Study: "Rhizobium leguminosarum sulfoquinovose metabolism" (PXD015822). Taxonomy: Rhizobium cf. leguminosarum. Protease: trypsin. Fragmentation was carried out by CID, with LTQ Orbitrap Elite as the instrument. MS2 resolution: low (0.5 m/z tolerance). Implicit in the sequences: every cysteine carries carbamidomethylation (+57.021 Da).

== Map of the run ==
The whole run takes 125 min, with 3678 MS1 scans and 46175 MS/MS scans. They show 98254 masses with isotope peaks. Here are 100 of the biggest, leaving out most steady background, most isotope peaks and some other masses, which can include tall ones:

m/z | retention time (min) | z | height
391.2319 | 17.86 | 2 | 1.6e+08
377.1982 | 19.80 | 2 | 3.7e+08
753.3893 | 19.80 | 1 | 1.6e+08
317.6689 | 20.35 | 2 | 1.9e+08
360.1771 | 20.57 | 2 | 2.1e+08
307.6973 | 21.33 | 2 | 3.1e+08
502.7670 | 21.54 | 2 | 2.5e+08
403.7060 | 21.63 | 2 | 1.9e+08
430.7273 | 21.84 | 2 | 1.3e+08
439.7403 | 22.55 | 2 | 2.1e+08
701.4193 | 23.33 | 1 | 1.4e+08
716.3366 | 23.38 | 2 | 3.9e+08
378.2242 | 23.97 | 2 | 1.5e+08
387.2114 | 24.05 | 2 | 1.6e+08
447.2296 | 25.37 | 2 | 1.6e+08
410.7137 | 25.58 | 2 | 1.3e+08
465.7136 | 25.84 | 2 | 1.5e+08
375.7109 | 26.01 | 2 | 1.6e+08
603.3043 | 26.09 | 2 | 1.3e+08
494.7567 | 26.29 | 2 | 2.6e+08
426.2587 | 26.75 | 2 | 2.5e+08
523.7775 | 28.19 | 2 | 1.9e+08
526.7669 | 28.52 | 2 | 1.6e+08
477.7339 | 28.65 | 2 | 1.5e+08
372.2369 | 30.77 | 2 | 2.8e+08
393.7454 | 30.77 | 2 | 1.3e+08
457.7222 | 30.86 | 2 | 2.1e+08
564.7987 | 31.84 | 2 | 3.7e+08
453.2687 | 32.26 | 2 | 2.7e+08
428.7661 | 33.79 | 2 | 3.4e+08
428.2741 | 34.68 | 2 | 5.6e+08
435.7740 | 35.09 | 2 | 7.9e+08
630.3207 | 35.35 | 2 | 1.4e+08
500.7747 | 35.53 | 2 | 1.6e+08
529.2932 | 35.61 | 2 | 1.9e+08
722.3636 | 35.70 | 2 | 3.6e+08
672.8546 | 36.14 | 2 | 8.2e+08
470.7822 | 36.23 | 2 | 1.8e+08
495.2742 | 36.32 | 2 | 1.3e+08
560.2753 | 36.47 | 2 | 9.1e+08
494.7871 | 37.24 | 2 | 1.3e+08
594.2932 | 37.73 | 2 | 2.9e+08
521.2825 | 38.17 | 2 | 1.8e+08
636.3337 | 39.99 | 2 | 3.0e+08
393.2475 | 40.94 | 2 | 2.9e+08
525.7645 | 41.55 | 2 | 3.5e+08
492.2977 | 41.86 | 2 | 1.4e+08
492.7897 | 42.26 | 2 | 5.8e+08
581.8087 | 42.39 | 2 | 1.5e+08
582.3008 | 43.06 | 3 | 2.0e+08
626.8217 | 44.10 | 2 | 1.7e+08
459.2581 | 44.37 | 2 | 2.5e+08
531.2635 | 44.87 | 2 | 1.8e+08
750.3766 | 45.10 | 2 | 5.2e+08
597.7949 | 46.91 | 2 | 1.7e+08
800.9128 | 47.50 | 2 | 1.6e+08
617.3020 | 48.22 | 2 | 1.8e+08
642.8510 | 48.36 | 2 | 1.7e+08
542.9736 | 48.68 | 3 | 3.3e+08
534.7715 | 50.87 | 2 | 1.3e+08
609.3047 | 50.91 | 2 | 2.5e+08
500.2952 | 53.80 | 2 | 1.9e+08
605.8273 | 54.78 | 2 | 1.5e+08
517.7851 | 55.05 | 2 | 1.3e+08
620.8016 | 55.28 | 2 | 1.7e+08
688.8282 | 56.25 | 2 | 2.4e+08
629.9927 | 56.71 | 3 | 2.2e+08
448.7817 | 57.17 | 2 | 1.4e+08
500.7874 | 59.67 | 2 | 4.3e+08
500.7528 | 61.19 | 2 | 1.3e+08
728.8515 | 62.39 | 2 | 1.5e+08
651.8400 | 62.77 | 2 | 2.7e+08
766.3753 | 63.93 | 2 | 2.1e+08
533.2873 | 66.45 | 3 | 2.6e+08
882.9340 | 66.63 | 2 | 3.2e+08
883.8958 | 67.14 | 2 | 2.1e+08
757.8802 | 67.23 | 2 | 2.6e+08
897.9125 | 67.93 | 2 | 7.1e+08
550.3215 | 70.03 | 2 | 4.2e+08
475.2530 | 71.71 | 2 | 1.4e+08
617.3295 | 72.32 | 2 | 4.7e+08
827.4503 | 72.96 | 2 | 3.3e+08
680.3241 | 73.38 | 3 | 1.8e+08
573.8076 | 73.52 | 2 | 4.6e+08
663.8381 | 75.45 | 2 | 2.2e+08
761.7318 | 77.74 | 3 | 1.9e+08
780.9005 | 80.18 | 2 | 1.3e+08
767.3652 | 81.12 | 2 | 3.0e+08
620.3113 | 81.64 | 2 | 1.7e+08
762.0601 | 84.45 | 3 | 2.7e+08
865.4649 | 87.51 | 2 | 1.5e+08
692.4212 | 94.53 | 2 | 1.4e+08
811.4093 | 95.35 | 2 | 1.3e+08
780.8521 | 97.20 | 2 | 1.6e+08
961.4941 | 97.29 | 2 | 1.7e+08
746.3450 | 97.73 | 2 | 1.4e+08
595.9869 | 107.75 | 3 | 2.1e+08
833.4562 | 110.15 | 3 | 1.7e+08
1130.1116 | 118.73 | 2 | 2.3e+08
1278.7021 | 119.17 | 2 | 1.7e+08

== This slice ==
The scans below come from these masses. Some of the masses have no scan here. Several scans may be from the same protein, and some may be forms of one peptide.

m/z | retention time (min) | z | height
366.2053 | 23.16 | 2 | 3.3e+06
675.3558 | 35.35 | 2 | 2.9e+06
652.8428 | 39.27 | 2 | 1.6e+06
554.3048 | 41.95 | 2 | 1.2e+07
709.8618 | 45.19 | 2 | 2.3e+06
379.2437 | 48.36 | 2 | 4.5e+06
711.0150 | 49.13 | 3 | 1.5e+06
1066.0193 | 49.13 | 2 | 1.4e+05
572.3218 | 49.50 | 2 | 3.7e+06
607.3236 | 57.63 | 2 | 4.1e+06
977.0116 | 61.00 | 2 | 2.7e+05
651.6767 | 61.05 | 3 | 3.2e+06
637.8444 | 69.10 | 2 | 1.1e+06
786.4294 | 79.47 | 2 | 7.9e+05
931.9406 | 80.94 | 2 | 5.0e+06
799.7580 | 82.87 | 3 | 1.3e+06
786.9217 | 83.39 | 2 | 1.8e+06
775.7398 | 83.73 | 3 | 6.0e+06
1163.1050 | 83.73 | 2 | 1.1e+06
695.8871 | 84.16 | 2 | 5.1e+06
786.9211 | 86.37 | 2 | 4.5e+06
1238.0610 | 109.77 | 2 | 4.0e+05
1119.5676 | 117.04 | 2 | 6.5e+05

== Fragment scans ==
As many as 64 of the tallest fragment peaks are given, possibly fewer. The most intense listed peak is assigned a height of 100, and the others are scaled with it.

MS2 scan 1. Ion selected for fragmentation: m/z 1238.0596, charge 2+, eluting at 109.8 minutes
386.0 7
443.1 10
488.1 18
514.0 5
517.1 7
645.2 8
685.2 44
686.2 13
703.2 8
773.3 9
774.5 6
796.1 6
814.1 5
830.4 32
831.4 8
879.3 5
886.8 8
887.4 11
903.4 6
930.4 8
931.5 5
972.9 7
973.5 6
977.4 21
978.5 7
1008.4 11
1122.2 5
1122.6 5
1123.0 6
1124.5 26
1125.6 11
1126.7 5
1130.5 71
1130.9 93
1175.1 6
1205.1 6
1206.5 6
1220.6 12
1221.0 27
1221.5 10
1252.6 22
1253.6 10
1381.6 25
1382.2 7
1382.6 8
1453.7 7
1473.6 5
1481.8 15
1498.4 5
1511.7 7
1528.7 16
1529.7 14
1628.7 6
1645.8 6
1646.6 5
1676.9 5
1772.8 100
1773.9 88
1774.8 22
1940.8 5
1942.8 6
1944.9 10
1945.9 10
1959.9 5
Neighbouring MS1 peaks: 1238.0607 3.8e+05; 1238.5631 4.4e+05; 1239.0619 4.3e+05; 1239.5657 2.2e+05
Identified fragments: 517.1 -> y4; 645.2 -> y5 +Q; 773.3 -> y6 +Q; 830.4 -> y7 +G; 977.4 -> y8 +F; 1124.5 -> y9 +F; 1252.6 -> y10 +Q; 1381.6 -> y11 +E; 1528.7 -> y12 +F; 1772.8 -> y14 +PF; 887.4 -> y14++; 1944.9 -> y16 +GD; 972.9 -> y16++; 1008.4 -> y17++ +A; 1130.9 -> y19++ +PF; 703.2 -> b7; 1645.8 -> b14; 1511.7 -> y12-NH3; 443.1 -> b4-NH3; 685.2 -> b7-H2O; 930.4 -> b9-NH3; 1206.5 -> b11-NH3; 1628.7 -> b14-NH3; 1940.8 -> b17-H2O; 774.5 -> y6 iso1; 831.4 -> y7 iso1; 931.5 -> b9-NH3 iso1; 978.5 -> y8 iso1; 1125.6 -> y9 iso1; 1253.6 -> y10 iso1; 1529.7 -> y12 iso1; 1773.9 -> y14 iso1; 1945.9 -> y16 iso1
Best match: QSPFAGDPFFEQFFGQQMPNR
Certainty: 0.99

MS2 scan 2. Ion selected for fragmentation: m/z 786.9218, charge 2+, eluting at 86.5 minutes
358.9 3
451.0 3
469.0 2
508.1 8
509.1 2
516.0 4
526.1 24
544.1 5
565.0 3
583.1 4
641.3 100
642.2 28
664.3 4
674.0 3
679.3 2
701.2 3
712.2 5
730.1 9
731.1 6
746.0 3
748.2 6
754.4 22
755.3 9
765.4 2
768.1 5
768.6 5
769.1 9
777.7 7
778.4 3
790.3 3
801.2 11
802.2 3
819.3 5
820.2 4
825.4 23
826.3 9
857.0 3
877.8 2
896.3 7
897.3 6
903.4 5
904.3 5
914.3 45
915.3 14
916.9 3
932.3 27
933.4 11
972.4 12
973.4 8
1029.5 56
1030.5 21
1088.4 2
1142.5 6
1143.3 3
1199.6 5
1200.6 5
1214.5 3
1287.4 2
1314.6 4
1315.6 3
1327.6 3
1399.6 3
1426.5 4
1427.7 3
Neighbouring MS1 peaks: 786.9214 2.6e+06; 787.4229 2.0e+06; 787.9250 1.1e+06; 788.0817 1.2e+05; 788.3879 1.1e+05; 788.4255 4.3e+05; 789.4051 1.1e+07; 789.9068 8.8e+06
Identified fragments: 642.2 -> y6; 755.3 -> y7 +I; 826.3 -> y8 +A; 1030.5 -> y10 +GF; 1314.6 -> y13 +NGI; 701.2 -> y14++ +S; 1214.5 -> b14; 1327.6 -> b15 +L; 1426.5 -> b16 +V; 526.1 -> b7-NH3; 583.1 -> b8-NH3; 801.2 -> b10-NH3; 914.3 -> b11-NH3; 790.3 -> a10; 730.1 -> y15++ or b9-NH3; 802.2 -> b10-NH3 iso1; 915.3 -> b11-NH3 iso1; 1315.6 -> y13 iso1; 1427.7 -> b16 iso1
Best match: GGGSNGIGFAIPADLVK
Certainty: 0.99

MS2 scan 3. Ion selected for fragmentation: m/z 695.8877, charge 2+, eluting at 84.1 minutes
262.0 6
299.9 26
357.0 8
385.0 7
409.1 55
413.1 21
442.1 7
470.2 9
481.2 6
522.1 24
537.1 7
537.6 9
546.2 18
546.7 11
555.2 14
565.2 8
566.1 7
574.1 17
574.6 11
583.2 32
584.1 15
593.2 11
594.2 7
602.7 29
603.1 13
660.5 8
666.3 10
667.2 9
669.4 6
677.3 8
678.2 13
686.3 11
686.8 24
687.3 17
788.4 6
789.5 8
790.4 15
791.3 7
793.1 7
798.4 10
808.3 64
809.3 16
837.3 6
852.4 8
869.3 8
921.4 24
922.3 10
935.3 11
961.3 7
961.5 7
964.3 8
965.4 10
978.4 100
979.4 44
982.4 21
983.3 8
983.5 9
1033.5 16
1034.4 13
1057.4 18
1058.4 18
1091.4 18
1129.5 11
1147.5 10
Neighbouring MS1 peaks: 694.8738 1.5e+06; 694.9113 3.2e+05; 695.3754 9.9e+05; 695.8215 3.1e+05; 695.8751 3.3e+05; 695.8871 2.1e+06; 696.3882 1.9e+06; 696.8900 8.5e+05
Identified fragments: 262.0 -> y2 +SR; 409.1 -> y3 +F; 522.1 -> y4 +I; 593.2 -> y5 +A; 808.3 -> y7 +NT; 921.4 -> y8 +I; 978.4 -> y9 +G; 1091.4 -> y10 +I; 546.2 -> y10++; 602.7 -> y11++ +L; 299.9 -> b3 +GEL; 413.1 -> b4 +I; 470.2 -> b5 +G; 583.2 -> b6 +I; 798.4 -> b8 +NT; 869.3 -> b9 +A; 982.4 -> b10 +I; 1129.5 -> b11 +F; 677.3 -> y6-NH3; 961.3 -> y9-NH3; 565.2 -> b6-H2O; 852.4 -> b9-NH3; 964.3 -> b10-H2O; 965.4 -> b10-NH3; 385.0 -> a4; 442.1 -> a5; 555.2 -> a6; 686.8 -> p-H2O++; 584.1 -> b6 iso1; 809.3 -> y7 iso1; 922.3 -> y8 iso1; 979.4 -> y9 iso1; 983.3 -> b10 iso1
Best match: GELIGINTAIFSR
Certainty: 0.99

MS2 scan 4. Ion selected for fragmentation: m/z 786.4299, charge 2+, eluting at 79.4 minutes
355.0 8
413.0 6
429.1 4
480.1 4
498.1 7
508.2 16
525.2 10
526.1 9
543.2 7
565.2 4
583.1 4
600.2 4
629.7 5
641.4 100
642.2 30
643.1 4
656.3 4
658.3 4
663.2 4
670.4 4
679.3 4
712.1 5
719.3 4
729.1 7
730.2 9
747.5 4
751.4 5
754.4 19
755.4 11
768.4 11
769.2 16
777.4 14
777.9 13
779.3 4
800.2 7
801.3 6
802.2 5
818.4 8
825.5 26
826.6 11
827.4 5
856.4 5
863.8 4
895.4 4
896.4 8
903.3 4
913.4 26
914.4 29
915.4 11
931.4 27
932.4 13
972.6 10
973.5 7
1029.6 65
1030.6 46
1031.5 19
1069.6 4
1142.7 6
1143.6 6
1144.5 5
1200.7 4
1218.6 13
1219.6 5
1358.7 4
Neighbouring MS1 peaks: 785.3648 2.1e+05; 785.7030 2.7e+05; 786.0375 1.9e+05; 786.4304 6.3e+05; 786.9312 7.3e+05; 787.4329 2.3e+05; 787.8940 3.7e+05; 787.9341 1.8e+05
Identified fragments: 641.4 -> y6; 754.4 -> y7 +I; 825.5 -> y8 +A; 972.6 -> y9 +F; 1029.6 -> y10 +G; 1142.7 -> y11 +I; 543.2 -> b7; 600.2 -> b8 +G; 818.4 -> b10 +FA; 931.4 -> b11 +I; 525.2 -> b7-H2O; 730.2 -> b9-NH3; 913.4 -> b11-H2O; 914.4 -> b11-NH3; 777.4 -> p-H2O++; 642.2 -> y6 iso1; 755.4 -> y7 iso1; 826.6 -> y8 iso1; 915.4 -> b11-NH3 iso1; 932.4 -> b11 iso1; 973.5 -> y9 iso1; 1030.6 -> y10 iso1
Best match: GGGSNGIGFAIPANLVK
Certainty: 0.90

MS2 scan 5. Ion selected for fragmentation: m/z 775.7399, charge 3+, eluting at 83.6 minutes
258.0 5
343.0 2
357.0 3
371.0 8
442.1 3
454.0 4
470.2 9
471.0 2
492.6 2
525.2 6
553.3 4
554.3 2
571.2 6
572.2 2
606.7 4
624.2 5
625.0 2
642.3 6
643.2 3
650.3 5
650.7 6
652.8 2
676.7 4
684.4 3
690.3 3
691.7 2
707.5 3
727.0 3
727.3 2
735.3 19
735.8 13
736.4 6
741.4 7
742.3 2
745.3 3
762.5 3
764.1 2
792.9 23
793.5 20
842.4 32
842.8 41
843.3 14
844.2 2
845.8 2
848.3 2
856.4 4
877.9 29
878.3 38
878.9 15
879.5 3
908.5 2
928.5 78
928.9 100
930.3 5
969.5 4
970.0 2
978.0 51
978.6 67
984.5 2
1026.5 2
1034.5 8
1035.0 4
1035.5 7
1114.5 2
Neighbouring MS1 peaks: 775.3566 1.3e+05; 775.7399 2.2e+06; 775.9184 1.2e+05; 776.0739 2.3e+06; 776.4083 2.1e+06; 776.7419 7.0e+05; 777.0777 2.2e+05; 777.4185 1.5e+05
Identified fragments: 984.5 -> y8; 650.3 -> y11++ +SVE; 735.3 -> y13++ +GI; 792.9 -> y14++ +D; 842.8 -> y15++ +V; 878.3 -> y16++ +A; 928.5 -> y17++ +T; 978.0 -> y18++ +V; 1034.5 -> y19++ +I; 258.0 -> b3 +AGE; 371.0 -> b4 +I; 470.2 -> b5 +V; 571.2 -> b6 +T; 642.3 -> b7 +A; 741.4 -> b8 +V; 856.4 -> b9 +D; 1026.5 -> b11 +GI; 845.8 -> b17++; 553.3 -> b6-H2O; 471.0 -> b5 iso1; 572.2 -> b6 iso1; 643.2 -> b7 iso1; 742.3 -> b8 iso1
Best match: AGEIVTAVDGISVEHPDALLYR
Certainty: 0.99

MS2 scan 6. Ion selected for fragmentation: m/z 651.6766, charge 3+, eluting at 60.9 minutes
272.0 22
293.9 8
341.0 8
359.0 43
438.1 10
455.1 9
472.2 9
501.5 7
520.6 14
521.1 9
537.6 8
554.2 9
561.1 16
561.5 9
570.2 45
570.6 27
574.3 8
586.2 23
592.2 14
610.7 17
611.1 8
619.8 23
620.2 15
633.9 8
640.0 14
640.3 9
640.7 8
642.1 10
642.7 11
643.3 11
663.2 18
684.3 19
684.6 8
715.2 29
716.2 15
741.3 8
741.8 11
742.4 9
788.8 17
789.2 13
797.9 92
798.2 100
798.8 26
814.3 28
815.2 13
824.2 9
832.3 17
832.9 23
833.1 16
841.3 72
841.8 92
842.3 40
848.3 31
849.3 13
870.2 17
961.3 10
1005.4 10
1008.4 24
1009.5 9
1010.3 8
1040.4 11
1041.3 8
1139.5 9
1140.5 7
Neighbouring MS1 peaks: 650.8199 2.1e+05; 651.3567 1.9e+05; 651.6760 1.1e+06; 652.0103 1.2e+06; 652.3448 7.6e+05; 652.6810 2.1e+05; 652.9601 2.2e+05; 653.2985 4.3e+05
Identified fragments: 359.0 -> y3 +SPR; 472.2 -> y4 +L; 586.2 -> y5 +N; 715.2 -> y6 +E; 814.3 -> y7 +V; 1040.4 -> b11; 520.6 -> b11++; 1139.5 -> b12 +V; 570.2 -> b12++; 619.8 -> b13++ +V; 684.3 -> b14++ +E; 741.8 -> b15++ +N; 798.2 -> b16++ +L; 341.0 -> y3-H2O; 455.1 -> y4-NH3; 610.7 -> b13-H2O++; 788.8 -> b16-H2O++; 438.1 -> a5; 272.0 -> b3 or y2; 561.1 -> b12-H2O++ or y16+++; 832.3 -> b17-H2O++ or y16-H2O++; 841.3 -> y16++ or b17++; 716.2 -> y6 iso1; 815.2 -> y7 iso1; 1041.3 -> b11 iso1; 1140.5 -> b12 iso1
Best match: TIGGHTPFTGAVVENLSPR
Certainty: 0.99

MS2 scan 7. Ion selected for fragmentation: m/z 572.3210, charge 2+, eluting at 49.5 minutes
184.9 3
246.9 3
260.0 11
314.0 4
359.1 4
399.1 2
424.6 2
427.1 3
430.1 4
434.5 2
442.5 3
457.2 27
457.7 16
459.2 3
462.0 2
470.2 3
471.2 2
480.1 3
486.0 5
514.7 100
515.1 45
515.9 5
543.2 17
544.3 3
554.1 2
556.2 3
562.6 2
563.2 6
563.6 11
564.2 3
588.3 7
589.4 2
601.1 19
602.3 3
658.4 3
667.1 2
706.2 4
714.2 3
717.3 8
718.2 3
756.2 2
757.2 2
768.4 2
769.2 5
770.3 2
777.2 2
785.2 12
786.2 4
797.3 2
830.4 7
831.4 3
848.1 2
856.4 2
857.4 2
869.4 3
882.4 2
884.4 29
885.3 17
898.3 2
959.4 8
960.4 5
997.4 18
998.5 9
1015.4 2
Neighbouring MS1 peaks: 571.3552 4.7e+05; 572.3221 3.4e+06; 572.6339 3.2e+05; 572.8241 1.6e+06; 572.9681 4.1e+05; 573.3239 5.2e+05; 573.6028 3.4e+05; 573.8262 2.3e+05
Identified fragments: 260.0 -> y2 +LK; 359.1 -> y3 +V; 430.1 -> y4 +A; 543.2 -> y5 +L; 658.4 -> y6 +D; 457.2 -> y8++ +RV; 514.7 -> y9++ +D; 486.0 -> b4; 601.1 -> b5 +D; 714.2 -> b6 +L; 785.2 -> b7 +A; 884.4 -> b8 +V; 997.4 -> b9 +L; 544.3 -> y5 iso1; 602.3 -> b5 iso1; 786.2 -> b7 iso1; 885.3 -> b8 iso1; 998.5 -> b9 iso1
Best match: DDRVDLAVLK
Certainty: 0.99

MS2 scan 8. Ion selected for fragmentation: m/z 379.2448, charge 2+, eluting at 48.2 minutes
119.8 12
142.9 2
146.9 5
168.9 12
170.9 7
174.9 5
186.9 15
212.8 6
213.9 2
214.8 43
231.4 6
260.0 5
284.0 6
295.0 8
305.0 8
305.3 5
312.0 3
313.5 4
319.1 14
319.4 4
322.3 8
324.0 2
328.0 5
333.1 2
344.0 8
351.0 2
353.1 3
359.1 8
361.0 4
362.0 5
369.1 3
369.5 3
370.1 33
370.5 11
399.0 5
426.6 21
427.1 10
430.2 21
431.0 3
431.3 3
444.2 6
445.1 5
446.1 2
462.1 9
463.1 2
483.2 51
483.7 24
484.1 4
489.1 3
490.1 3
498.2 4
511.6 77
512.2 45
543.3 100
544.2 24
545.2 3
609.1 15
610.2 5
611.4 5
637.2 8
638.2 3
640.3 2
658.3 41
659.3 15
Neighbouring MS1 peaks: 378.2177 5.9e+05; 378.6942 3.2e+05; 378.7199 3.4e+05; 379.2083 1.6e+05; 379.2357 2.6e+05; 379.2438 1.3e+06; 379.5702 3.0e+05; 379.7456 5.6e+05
Compared with scan 7, this peptide measures about 386.15 Da lighter. The peaks in common include that scan's y2, y3, y4, y5 and y6. Moved by the same mass: scan 7's b5 to 214.8 (b2 here), b6 to 328.0 (b3 here), b7 to 399.0 (b4 here), b8 to 498.2 (b5 here), b9 to 611.4 (b6 here).
Identified fragments: 260.0 -> y2 +LK; 359.1 -> y3 +V; 430.2 -> y4 +A; 543.3 -> y5 +L; 658.3 -> y6 +D; 214.8 -> b2 +VD; 328.0 -> b3 +L; 399.0 -> b4 +A; 498.2 -> b5 +V; 611.4 -> b6 +L; 640.3 -> y6-H2O; 186.9 -> a2; 370.1 -> p-H2O++; 431.0 -> y4 iso1; 544.2 -> y5 iso1; 659.3 -> y6 iso1
Best match: VDLAVLK
Certainty: 0.65
Runners-up: VDIAVLK (prob. 0.30)
I/L variants: identical fragment masses.

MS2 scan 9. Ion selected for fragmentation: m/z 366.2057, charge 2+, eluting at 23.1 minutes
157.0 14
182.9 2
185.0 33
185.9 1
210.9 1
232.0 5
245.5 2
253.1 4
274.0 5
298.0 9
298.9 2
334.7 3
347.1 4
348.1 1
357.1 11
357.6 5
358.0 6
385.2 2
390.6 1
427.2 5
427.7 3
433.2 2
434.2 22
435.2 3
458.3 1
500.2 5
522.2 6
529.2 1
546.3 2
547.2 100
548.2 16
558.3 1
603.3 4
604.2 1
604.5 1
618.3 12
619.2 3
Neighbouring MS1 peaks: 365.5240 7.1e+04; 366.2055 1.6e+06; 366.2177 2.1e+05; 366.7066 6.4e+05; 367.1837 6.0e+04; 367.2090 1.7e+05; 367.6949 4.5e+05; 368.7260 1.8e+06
Identified fragments: 232.0 -> y2 +GR; 347.1 -> y3 +D; 434.2 -> y4 +S; 547.2 -> y5 +L; 274.0 -> y5++; 618.3 -> y6 +A; 185.0 -> b2 +IA; 298.0 -> b3 +L; 385.2 -> b4 +S; 500.2 -> b5 +D; 157.0 -> a2 or y1-H2O; 357.1 -> p-H2O++; 435.2 -> y4 iso1; 548.2 -> y5 iso1; 619.2 -> y6 iso1
Best match: IALSDGR
Certainty: 0.99

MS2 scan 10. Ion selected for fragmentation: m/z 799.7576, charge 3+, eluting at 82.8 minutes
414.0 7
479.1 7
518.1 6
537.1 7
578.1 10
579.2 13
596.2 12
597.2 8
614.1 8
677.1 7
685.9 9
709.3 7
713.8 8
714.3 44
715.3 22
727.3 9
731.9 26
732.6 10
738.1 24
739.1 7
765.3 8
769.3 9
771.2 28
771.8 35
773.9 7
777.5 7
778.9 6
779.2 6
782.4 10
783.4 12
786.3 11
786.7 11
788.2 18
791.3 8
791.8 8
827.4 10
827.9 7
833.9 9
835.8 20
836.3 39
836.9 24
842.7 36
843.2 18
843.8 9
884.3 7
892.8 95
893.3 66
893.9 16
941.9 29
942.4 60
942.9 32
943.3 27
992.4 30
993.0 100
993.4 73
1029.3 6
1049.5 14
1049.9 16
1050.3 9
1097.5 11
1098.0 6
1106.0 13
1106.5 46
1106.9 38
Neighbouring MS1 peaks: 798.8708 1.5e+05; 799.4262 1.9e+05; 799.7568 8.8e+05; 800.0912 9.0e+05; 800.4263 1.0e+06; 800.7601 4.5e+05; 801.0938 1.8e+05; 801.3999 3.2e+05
Identified fragments: 827.4 -> y7; 685.9 -> y11++; 771.8 -> y13++ +N[Deamidated]G; 836.3 -> y14++ +E; 892.8 -> y15++ +I; 942.4 -> y16++ +V; 993.0 -> y17++ +T; 1049.5 -> y18++ +L; 1106.5 -> y19++ +N; 727.3 -> b7; 786.3 -> b14++; 842.7 -> b15++ +L; 709.3 -> b7-H2O; 714.3 -> y6 or y12++
Best match: SVNLTVIEN[Deamidated]GREEQLPLTLDR
Certainty: 0.95
Runners-up: SVNLTVIENGREEQ[Deamidated]LPLTLDR (prob. 0.05)
The peaks do not settle the modification site.

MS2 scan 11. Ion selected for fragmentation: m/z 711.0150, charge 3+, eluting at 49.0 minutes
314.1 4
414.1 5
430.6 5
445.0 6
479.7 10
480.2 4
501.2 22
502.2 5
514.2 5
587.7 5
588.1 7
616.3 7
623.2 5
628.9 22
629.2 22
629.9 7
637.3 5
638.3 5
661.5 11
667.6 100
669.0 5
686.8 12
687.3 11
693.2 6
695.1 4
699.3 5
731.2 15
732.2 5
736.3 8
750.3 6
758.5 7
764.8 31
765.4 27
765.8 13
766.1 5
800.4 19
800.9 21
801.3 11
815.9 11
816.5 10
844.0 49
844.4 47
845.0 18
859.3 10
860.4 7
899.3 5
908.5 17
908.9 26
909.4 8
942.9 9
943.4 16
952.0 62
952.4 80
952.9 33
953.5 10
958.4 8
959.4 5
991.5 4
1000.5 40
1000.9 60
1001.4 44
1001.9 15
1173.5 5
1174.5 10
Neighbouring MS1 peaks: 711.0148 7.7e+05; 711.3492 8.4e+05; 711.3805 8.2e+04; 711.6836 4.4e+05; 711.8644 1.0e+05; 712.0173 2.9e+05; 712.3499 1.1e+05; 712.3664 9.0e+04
Identified fragments: 414.1 -> y4; 501.2 -> y5 +S; 616.3 -> y6 +D; 731.2 -> y7 +D; 859.3 -> y8 +K; 958.4 -> y9 +V; 1174.5 -> y11 +SE; 588.1 -> y11++; 686.8 -> y13++ +VV; 736.3 -> y14++ +V; 764.8 -> y15++ +G; 800.9 -> y16++ +A; 844.0 -> y17++ +S; 908.9 -> y18++ +E; 952.4 -> y19++ +S; 1000.9 -> y20++ +P; 667.6 -> y20+++; 445.0 -> b4; 1173.5 -> b12; 758.5 -> b15++ +VKD; 815.9 -> b16++ +D; 479.7 -> y9++ or b10++; 502.2 -> y5 iso1; 732.2 -> y7 iso1; 860.4 -> y8 iso1; 959.4 -> y9 iso1
Best match: MPSESAGVVVSEVKDDSPAAR
Certainty: 0.99

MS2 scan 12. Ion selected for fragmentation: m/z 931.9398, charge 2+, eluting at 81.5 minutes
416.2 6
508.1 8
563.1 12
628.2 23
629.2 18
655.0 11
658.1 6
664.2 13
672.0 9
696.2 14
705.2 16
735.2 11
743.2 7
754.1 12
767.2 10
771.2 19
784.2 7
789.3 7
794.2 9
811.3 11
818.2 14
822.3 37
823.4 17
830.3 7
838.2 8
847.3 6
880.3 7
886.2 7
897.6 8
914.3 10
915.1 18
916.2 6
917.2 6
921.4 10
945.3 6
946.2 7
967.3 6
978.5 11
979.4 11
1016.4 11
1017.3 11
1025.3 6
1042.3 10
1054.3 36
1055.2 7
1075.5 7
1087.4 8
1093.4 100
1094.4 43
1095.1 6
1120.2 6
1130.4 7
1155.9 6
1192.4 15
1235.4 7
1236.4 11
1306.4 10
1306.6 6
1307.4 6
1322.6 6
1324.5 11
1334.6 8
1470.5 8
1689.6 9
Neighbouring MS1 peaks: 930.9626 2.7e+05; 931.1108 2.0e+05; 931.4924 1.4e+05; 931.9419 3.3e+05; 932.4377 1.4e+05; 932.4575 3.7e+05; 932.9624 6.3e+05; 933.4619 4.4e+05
Identified fragments: 628.2 -> y5; 830.3 -> y7 +SD; 945.3 -> y8 +D; 1016.4 -> y9 +A; 838.2 -> y15++; 847.3 -> b8; 1235.4 -> b12
Best match: STSELSEIADSDPGLWR
Certainty: 0.90

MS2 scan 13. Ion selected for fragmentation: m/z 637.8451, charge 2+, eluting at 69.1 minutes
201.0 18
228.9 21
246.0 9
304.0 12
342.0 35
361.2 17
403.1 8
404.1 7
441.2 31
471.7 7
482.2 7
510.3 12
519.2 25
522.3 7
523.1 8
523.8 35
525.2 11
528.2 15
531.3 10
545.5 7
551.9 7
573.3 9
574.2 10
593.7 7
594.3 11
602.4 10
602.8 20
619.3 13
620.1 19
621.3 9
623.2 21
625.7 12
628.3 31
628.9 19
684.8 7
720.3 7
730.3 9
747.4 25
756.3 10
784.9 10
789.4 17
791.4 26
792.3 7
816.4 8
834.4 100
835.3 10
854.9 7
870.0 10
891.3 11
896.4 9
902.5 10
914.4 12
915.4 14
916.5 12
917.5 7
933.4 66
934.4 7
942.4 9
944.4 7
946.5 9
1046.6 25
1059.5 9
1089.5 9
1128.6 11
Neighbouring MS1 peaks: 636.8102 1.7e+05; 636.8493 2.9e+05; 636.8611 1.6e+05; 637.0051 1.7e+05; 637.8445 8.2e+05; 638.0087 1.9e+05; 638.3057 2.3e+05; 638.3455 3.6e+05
Identified fragments: 246.0 -> y2 +VK; 361.2 -> y3 +D; 519.2 -> y5 +GT; 747.4 -> y7 +IN[Deamidated]; 834.4 -> y8 +S; 933.4 -> y9 +V; 1046.6 -> y10 +I; 523.8 -> y10++; 228.9 -> b2 +DI; 342.0 -> b3 +I; 441.2 -> b4 +V; 528.2 -> b5 +S; 756.3 -> b7 +IN[Deamidated]; 914.4 -> b9 +GT; 1128.6 -> b11 +DV; 730.3 -> y7-NH3; 816.4 -> y8-H2O; 915.4 -> y9-H2O; 510.3 -> b5-H2O; 623.2 -> b6-H2O; 896.4 -> b9-H2O; 201.0 -> a2; 628.9 -> p-H2O++; 835.3 -> y8 iso1; 934.4 -> y9 iso1
Best match: DIIVSIN[Deamidated]GTDVK
Certainty: 0.98

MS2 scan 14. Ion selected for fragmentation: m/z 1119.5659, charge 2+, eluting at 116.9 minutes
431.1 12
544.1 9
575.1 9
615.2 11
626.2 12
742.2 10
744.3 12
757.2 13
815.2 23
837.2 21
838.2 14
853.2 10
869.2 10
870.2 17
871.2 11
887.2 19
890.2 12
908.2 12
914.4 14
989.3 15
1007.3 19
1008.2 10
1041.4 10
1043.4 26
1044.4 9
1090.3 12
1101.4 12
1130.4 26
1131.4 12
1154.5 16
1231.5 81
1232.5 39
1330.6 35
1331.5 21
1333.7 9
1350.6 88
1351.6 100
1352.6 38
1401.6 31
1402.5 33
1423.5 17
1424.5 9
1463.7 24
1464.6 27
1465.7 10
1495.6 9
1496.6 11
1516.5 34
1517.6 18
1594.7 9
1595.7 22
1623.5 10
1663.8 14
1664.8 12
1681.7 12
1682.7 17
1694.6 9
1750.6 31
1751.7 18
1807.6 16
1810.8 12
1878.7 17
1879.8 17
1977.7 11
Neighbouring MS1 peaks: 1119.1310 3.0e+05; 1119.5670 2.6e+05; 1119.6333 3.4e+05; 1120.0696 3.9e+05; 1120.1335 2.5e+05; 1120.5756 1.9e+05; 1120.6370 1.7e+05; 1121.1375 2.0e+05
Identified fragments: 431.1 -> y4; 544.1 -> y5 +L; 615.2 -> y6 +A; 744.3 -> y7 +E; 815.2 -> y8 +A; 914.4 -> y9 +V; 1043.4 -> y10 +E; 1130.4 -> y11 +S; 1231.5 -> y12 +T; 1330.6 -> y13 +V; 1401.6 -> y14 +A; 1516.5 -> y15 +D; 1663.8 -> y16 +F; 1750.6 -> y17 +S; 1878.7 -> y19 +GA; 575.1 -> b6; 837.2 -> b8 +FD; 908.2 -> b9 +A; 1007.3 -> b10 +V; 1423.5 -> b14; 1623.5 -> b16 +AE; 1694.6 -> b17 +A; 1807.6 -> b18 +L; 890.2 -> b9-H2O; 989.3 -> b10-H2O; 1090.3 -> b11-H2O; 1977.7 -> y20 or b20; 838.2 -> b8 iso1; 1008.2 -> b10 iso1; 1044.4 -> y10 iso1; 1131.4 -> y11 iso1; 1232.5 -> y12 iso1; 1331.5 -> y13 iso1; 1402.5 -> y14 iso1; 1424.5 -> b14 iso1; 1517.6 -> y15 iso1; 1664.8 -> y16 iso1; 1751.7 -> y17 iso1; 1879.8 -> y19 iso1
Best match: PYVGASFDAVTSEVAEALGLNK
Certainty: 0.99

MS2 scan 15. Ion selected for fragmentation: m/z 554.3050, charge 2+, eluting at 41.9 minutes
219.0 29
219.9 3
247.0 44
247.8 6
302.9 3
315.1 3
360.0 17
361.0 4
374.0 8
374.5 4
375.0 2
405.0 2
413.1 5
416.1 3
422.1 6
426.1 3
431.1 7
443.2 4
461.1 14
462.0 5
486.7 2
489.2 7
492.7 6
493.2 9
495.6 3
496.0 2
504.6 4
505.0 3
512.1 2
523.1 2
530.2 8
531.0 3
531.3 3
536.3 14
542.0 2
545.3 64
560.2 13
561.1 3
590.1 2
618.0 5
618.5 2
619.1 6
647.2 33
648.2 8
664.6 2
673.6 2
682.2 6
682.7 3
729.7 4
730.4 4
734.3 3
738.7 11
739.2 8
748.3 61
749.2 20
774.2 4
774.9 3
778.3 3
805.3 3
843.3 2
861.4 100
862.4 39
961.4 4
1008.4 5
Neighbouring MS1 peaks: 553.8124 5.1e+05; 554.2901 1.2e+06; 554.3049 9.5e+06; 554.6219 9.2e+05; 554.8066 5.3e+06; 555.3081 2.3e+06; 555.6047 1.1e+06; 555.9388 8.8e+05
Identified fragments: 302.9 -> y3 +GVK; 374.0 -> y4 +A; 489.2 -> y5 +D; 560.2 -> y6 +A; 647.2 -> y7 +S; 748.3 -> y8 +T; 861.4 -> y9 +L; 431.1 -> y9++; 1008.4 -> y10 +F; 504.6 -> y10++; 247.0 -> b2 +VF; 360.0 -> b3 +L; 461.1 -> b4 +T; 619.1 -> b6 +SA; 734.3 -> b7 +D; 805.3 -> b8 +A; 961.4 -> b10 +GV; 843.3 -> y9-H2O; 443.2 -> b4-H2O; 530.2 -> b5-H2O; 219.0 -> a2; 545.3 -> p-H2O++; 361.0 -> b3 iso1; 462.0 -> b4 iso1; 531.0 -> b5-H2O iso1; 561.1 -> y6 iso1; 648.2 -> y7 iso1; 749.2 -> y8 iso1
Best match: VFLTSADAGVK
Certainty: 0.99

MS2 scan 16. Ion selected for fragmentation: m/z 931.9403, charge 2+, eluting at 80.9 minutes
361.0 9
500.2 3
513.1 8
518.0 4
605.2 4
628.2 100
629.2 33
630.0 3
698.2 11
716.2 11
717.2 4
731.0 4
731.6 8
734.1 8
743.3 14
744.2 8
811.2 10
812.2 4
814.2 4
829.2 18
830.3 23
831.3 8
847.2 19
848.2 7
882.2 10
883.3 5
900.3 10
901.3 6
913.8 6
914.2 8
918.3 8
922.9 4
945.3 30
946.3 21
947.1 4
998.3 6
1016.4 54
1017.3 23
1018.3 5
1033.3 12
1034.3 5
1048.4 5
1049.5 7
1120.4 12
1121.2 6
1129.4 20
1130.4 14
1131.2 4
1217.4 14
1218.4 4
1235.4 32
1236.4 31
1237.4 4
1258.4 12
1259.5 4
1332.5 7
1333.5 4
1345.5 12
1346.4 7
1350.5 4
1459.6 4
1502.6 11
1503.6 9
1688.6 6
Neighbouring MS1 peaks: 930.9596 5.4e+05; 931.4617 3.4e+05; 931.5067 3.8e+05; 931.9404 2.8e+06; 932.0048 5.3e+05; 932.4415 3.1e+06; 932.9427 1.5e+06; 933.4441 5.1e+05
Same precursor as scan 12. Recurring here: that scan's b8, b12, y5, y7, y8 and y9.
Identified fragments: 361.0 -> y2 +WR; 628.2 -> y5 +PGL; 743.3 -> y6 +D; 830.3 -> y7 +S; 945.3 -> y8 +D; 1016.4 -> y9 +A; 1129.4 -> y10 +I; 1258.4 -> y11 +E; 1345.5 -> y12 +S; 518.0 -> b5; 605.2 -> b6 +S; 734.1 -> b7 +E; 847.2 -> b8 +I; 918.3 -> b9 +A; 1033.3 -> b10 +D; 1120.4 -> b11 +S; 1235.4 -> b12 +D; 1332.5 -> b13 +P; 1502.6 -> b15 +GL; 1688.6 -> b16 +W; 513.1 -> y4-H2O; 998.3 -> y9-H2O; 500.2 -> b5-H2O; 716.2 -> b7-H2O; 829.2 -> b8-H2O; 900.3 -> b9-H2O; 1217.4 -> b12-H2O; 922.9 -> p-H2O++; 629.2 -> y5 iso1; 744.2 -> y6 iso1; 831.3 -> y7 iso1; 848.2 -> b8 iso1; 901.3 -> b9-H2O iso1; 946.3 -> y8 iso1; 1017.3 -> y9 iso1; 1034.3 -> b10 iso1; 1121.2 -> b11 iso1; 1130.4 -> y10 iso1; 1259.5 -> y11 iso1; 1333.5 -> b13 iso1; 1346.4 -> y12 iso1; 1503.6 -> b15 iso1
Best match: STSELSEIADSDPGLWR
Certainty: 0.99

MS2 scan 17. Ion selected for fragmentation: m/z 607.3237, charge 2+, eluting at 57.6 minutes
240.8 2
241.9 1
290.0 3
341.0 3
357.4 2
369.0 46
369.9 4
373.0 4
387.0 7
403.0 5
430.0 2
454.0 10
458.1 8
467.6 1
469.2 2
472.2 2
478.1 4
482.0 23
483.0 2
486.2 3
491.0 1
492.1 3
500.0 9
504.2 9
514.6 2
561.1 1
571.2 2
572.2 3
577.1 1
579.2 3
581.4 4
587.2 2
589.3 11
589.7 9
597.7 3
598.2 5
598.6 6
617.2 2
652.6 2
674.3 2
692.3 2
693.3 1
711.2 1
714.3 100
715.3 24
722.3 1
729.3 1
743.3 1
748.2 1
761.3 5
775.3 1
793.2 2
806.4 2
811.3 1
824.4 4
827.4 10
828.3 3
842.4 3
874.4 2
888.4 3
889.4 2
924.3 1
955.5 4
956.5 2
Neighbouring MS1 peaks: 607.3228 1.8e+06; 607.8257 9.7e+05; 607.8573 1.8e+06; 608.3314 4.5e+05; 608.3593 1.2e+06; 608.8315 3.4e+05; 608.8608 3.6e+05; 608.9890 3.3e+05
Identified fragments: 290.0 -> y2 +DR; 403.0 -> y3 +L; 504.2 -> y4 +T; 617.2 -> y5 +L; 714.3 -> y6 +P; 827.4 -> y7 +L; 955.5 -> y8 +Q; 478.1 -> y8++; 387.0 -> b3 +EEQ; 500.0 -> b4 +L; 486.2 -> y4-H2O; 369.0 -> b3-H2O; 482.0 -> b4-H2O; 579.2 -> b5-H2O; 793.2 -> b7-H2O; 598.2 -> p-H2O++; 715.3 -> y6 iso1; 828.3 -> y7 iso1; 956.5 -> y8 iso1
Best match: EEQLPLTLDR
Certainty: 0.99

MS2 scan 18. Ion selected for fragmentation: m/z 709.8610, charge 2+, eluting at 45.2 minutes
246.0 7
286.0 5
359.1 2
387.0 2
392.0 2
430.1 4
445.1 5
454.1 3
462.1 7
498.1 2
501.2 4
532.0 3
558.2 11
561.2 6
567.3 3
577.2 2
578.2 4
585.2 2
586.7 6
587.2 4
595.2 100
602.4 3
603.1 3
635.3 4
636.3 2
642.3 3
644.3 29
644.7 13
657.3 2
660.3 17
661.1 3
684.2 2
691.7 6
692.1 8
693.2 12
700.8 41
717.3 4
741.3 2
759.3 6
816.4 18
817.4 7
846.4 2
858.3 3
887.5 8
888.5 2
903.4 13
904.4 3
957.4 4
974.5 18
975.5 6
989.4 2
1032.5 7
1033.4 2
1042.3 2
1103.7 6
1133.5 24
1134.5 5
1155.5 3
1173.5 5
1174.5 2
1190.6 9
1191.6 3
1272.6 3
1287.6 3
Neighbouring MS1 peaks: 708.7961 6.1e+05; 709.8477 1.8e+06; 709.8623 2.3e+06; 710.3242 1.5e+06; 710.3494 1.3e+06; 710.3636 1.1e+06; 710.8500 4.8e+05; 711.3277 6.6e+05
Against scan 11, this peptide measures about 712.32 Da lighter. Moved by the same mass, divided by the ion's charge: that scan's y9 to 246.0 (y2 here), y11 to 462.1 (y4 here), y20++ to 644.3 (y13++ here).
Identified fragments: 246.0 -> y2 +VK; 462.1 -> y4 +SE; 561.2 -> y5 +V; 816.4 -> y8 +GVV; 887.5 -> y9 +A; 974.5 -> y10 +S; 1103.7 -> y11 +E; 1190.6 -> y12 +S; 1287.6 -> y13 +P; 644.3 -> y13++; 532.0 -> b5; 603.1 -> b6 +A; 858.3 -> b9 +GVV; 1272.6 -> b13; 585.2 -> b6-H2O; 1155.5 -> b12-H2O; 660.3 -> y6 or b7; 700.8 -> p-H2O++; 817.4 -> y8 iso1; 888.5 -> y9 iso1; 975.5 -> y10 iso1; 1191.6 -> y12 iso1
Best match: MPSESAGVVVSEVK
Certainty: 0.99

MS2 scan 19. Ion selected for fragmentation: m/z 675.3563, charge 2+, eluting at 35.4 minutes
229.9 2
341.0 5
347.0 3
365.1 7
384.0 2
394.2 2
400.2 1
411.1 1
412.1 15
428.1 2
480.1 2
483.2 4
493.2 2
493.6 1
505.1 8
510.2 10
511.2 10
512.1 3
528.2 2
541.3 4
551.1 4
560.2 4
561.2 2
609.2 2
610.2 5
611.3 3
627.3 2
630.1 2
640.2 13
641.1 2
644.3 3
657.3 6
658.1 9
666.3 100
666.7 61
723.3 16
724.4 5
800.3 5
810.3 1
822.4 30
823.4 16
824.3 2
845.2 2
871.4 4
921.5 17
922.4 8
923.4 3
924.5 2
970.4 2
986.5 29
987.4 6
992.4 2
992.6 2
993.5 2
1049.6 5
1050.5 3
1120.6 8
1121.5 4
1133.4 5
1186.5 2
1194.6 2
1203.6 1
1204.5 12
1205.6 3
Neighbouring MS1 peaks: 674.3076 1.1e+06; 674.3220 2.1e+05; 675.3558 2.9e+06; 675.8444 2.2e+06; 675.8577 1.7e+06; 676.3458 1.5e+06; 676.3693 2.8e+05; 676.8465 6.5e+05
Identified fragments: 347.0 -> y3 +AEK; 510.2 -> y4 +Y; 723.3 -> y6 +NV; 822.4 -> y7 +V; 921.5 -> y8 +V; 992.4 -> y9 +A; 1049.6 -> y10 +G; 1120.6 -> y11 +A; 627.3 -> b7; 493.2 -> y4-NH3; 1204.5 -> y12-NH3; 341.0 -> b4-NH3; 412.1 -> b5-NH3; 511.2 -> b6-NH3; 610.2 -> b7-NH3; 986.5 -> b10-NH3; 1186.5 -> b12-NH3; 666.3 -> p-H2O++; 512.1 -> b6-NH3 iso1; 922.4 -> y8 iso1; 987.4 -> b10-NH3 iso1; 1050.5 -> y10 iso1; 1121.5 -> y11 iso1; 1205.6 -> y12-NH3 iso1
Best match: QTAGAVVNVYAEK
Certainty: 0.99

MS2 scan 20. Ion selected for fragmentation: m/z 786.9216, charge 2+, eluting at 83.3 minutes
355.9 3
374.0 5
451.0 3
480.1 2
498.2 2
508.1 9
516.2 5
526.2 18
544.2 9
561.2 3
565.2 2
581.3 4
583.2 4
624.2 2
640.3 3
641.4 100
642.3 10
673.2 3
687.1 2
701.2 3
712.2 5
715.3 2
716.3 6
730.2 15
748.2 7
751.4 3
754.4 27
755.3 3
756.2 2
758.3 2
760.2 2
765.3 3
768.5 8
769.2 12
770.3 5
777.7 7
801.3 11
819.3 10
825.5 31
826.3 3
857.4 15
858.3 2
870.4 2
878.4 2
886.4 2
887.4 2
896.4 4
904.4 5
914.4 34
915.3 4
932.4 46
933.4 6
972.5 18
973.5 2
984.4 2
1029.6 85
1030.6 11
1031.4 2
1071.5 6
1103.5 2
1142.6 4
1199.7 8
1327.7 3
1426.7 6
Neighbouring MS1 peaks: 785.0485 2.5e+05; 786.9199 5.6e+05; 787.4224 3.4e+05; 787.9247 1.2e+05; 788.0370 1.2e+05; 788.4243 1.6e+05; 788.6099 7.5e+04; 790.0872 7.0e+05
Against scan 4, the neutral mass is about 0.98 Da heavier. Shared peaks include scan 4's y6, y7, y8, y9, y10 and y11.
Identified fragments: 641.4 -> y6; 754.4 -> y7 +I; 825.5 -> y8 +A; 972.5 -> y9 +F; 1029.6 -> y10 +G; 1142.6 -> y11 +I; 1199.7 -> y12 +G; 374.0 -> b5; 544.2 -> b7 +GI; 748.2 -> b9 +GF; 819.3 -> b10 +A; 932.4 -> b11 +I; 1327.7 -> b15; 1426.7 -> b16 +V; 526.2 -> b7-H2O; 583.2 -> b8-H2O; 801.3 -> b10-H2O; 914.4 -> b11-H2O; 516.2 -> a7; 904.4 -> a11; 730.2 -> b9-H2O or y15++; 642.3 -> y6 iso1; 755.3 -> y7 iso1; 826.3 -> y8 iso1; 933.4 -> b11 iso1; 973.5 -> y9 iso1; 1030.6 -> y10 iso1
Best match: GGGSN[Deamidated]GIGFAIPANLVK
Certainty: 0.95

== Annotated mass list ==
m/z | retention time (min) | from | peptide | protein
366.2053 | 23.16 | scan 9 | IALSDGR | DegQ family serine endoprotease (A0A7Y2W8Q9)
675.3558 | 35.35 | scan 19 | QTAGAVVNVYAEK | DegQ family serine endoprotease (A0A7Y2W8Q9)
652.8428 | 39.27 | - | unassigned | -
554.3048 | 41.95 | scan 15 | VFLTSADAGVK | DegQ family serine endoprotease (A0A7Y2W8Q9)
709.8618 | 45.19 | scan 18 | MPSESAGVVVSEVK | DegQ family serine endoprotease (A0A7Y2W8Q9)
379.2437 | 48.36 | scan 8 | VDLAVLK (I or L uncertain) | DegQ family serine endoprotease (A0A7Y2W8Q9)
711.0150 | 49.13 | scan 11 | MPSESAGVVVSEVKDDSPAAR | DegQ family serine endoprotease (A0A7Y2W8Q9)
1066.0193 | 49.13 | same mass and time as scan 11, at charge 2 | MPSESAGVVVSEVKDDSPAAR | DegQ family serine endoprotease (A0A7Y2W8Q9)
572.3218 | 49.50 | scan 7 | DDRVDLAVLK | DegQ family serine endoprotease (A0A7Y2W8Q9)
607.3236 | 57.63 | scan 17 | EEQLPLTLDR | DegQ family serine endoprotease (A0A7Y2W8Q9)
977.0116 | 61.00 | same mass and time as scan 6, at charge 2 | TIGGHTPFTGAVVENLSPR | DegQ family serine endoprotease (A0A7Y2W8Q9)
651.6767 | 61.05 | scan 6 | TIGGHTPFTGAVVENLSPR | DegQ family serine endoprotease (A0A7Y2W8Q9)
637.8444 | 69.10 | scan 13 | DIIVSIN[Deamidated]GTDVK | DegQ family serine endoprotease (A0A7Y2W8Q9)
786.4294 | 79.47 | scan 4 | GGGSNGIGFAIPANLVK | DegQ family serine endoprotease (A0A7Y2W8Q9)
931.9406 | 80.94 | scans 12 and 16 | STSELSEIADSDPGLWR | DegQ family serine endoprotease (A0A7Y2W8Q9)
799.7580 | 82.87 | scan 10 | SVNLTVIEN[Deamidated]GREEQLPLTLDR (site uncertain) | DegQ family serine endoprotease (A0A7Y2W8Q9)
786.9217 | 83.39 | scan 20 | GGGSN[Deamidated]GIGFAIPANLVK | DegQ family serine endoprotease (A0A7Y2W8Q9)
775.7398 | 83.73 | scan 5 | AGEIVTAVDGISVEHPDALLYR | DegQ family serine endoprotease (A0A7Y2W8Q9)
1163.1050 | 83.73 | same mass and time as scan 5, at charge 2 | AGEIVTAVDGISVEHPDALLYR | DegQ family serine endoprotease (A0A7Y2W8Q9)
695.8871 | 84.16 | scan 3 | GELIGINTAIFSR | DegQ family serine endoprotease (A0A7Y2W8Q9)
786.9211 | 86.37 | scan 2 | GGGSNGIGFAIPADLVK | DegQ family serine endoprotease (A0A7Y2W8Q9) (or a close relative)
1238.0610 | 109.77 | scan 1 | QSPFAGDPFFEQFFGQQMPNR | DegQ family serine endoprotease (A0A7Y2W8Q9)
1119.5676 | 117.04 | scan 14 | PYVGASFDAVTSEVAEALGLNK | DegQ family serine endoprotease (A0A7Y2W8Q9)

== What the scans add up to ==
- Scans 1, 2, 3, 4, 5, 6, 7, 8, 9, 10, 11, 12, 13, 14, 15, 16, 17, 18, 19 and 20: 18 peptides of DegQ family serine endoprotease (HLI17_31360, A0A7Y2W8Q9, Rhizobium laguerreae). These scans cover residues 48-60, 65-85, 119-125, 135-144, 223-263, 268-289, 311-332, 341-361, 372-390, 397-417 and 424-452 of its 467 residues. 1 of the peptides could also come from a close relative.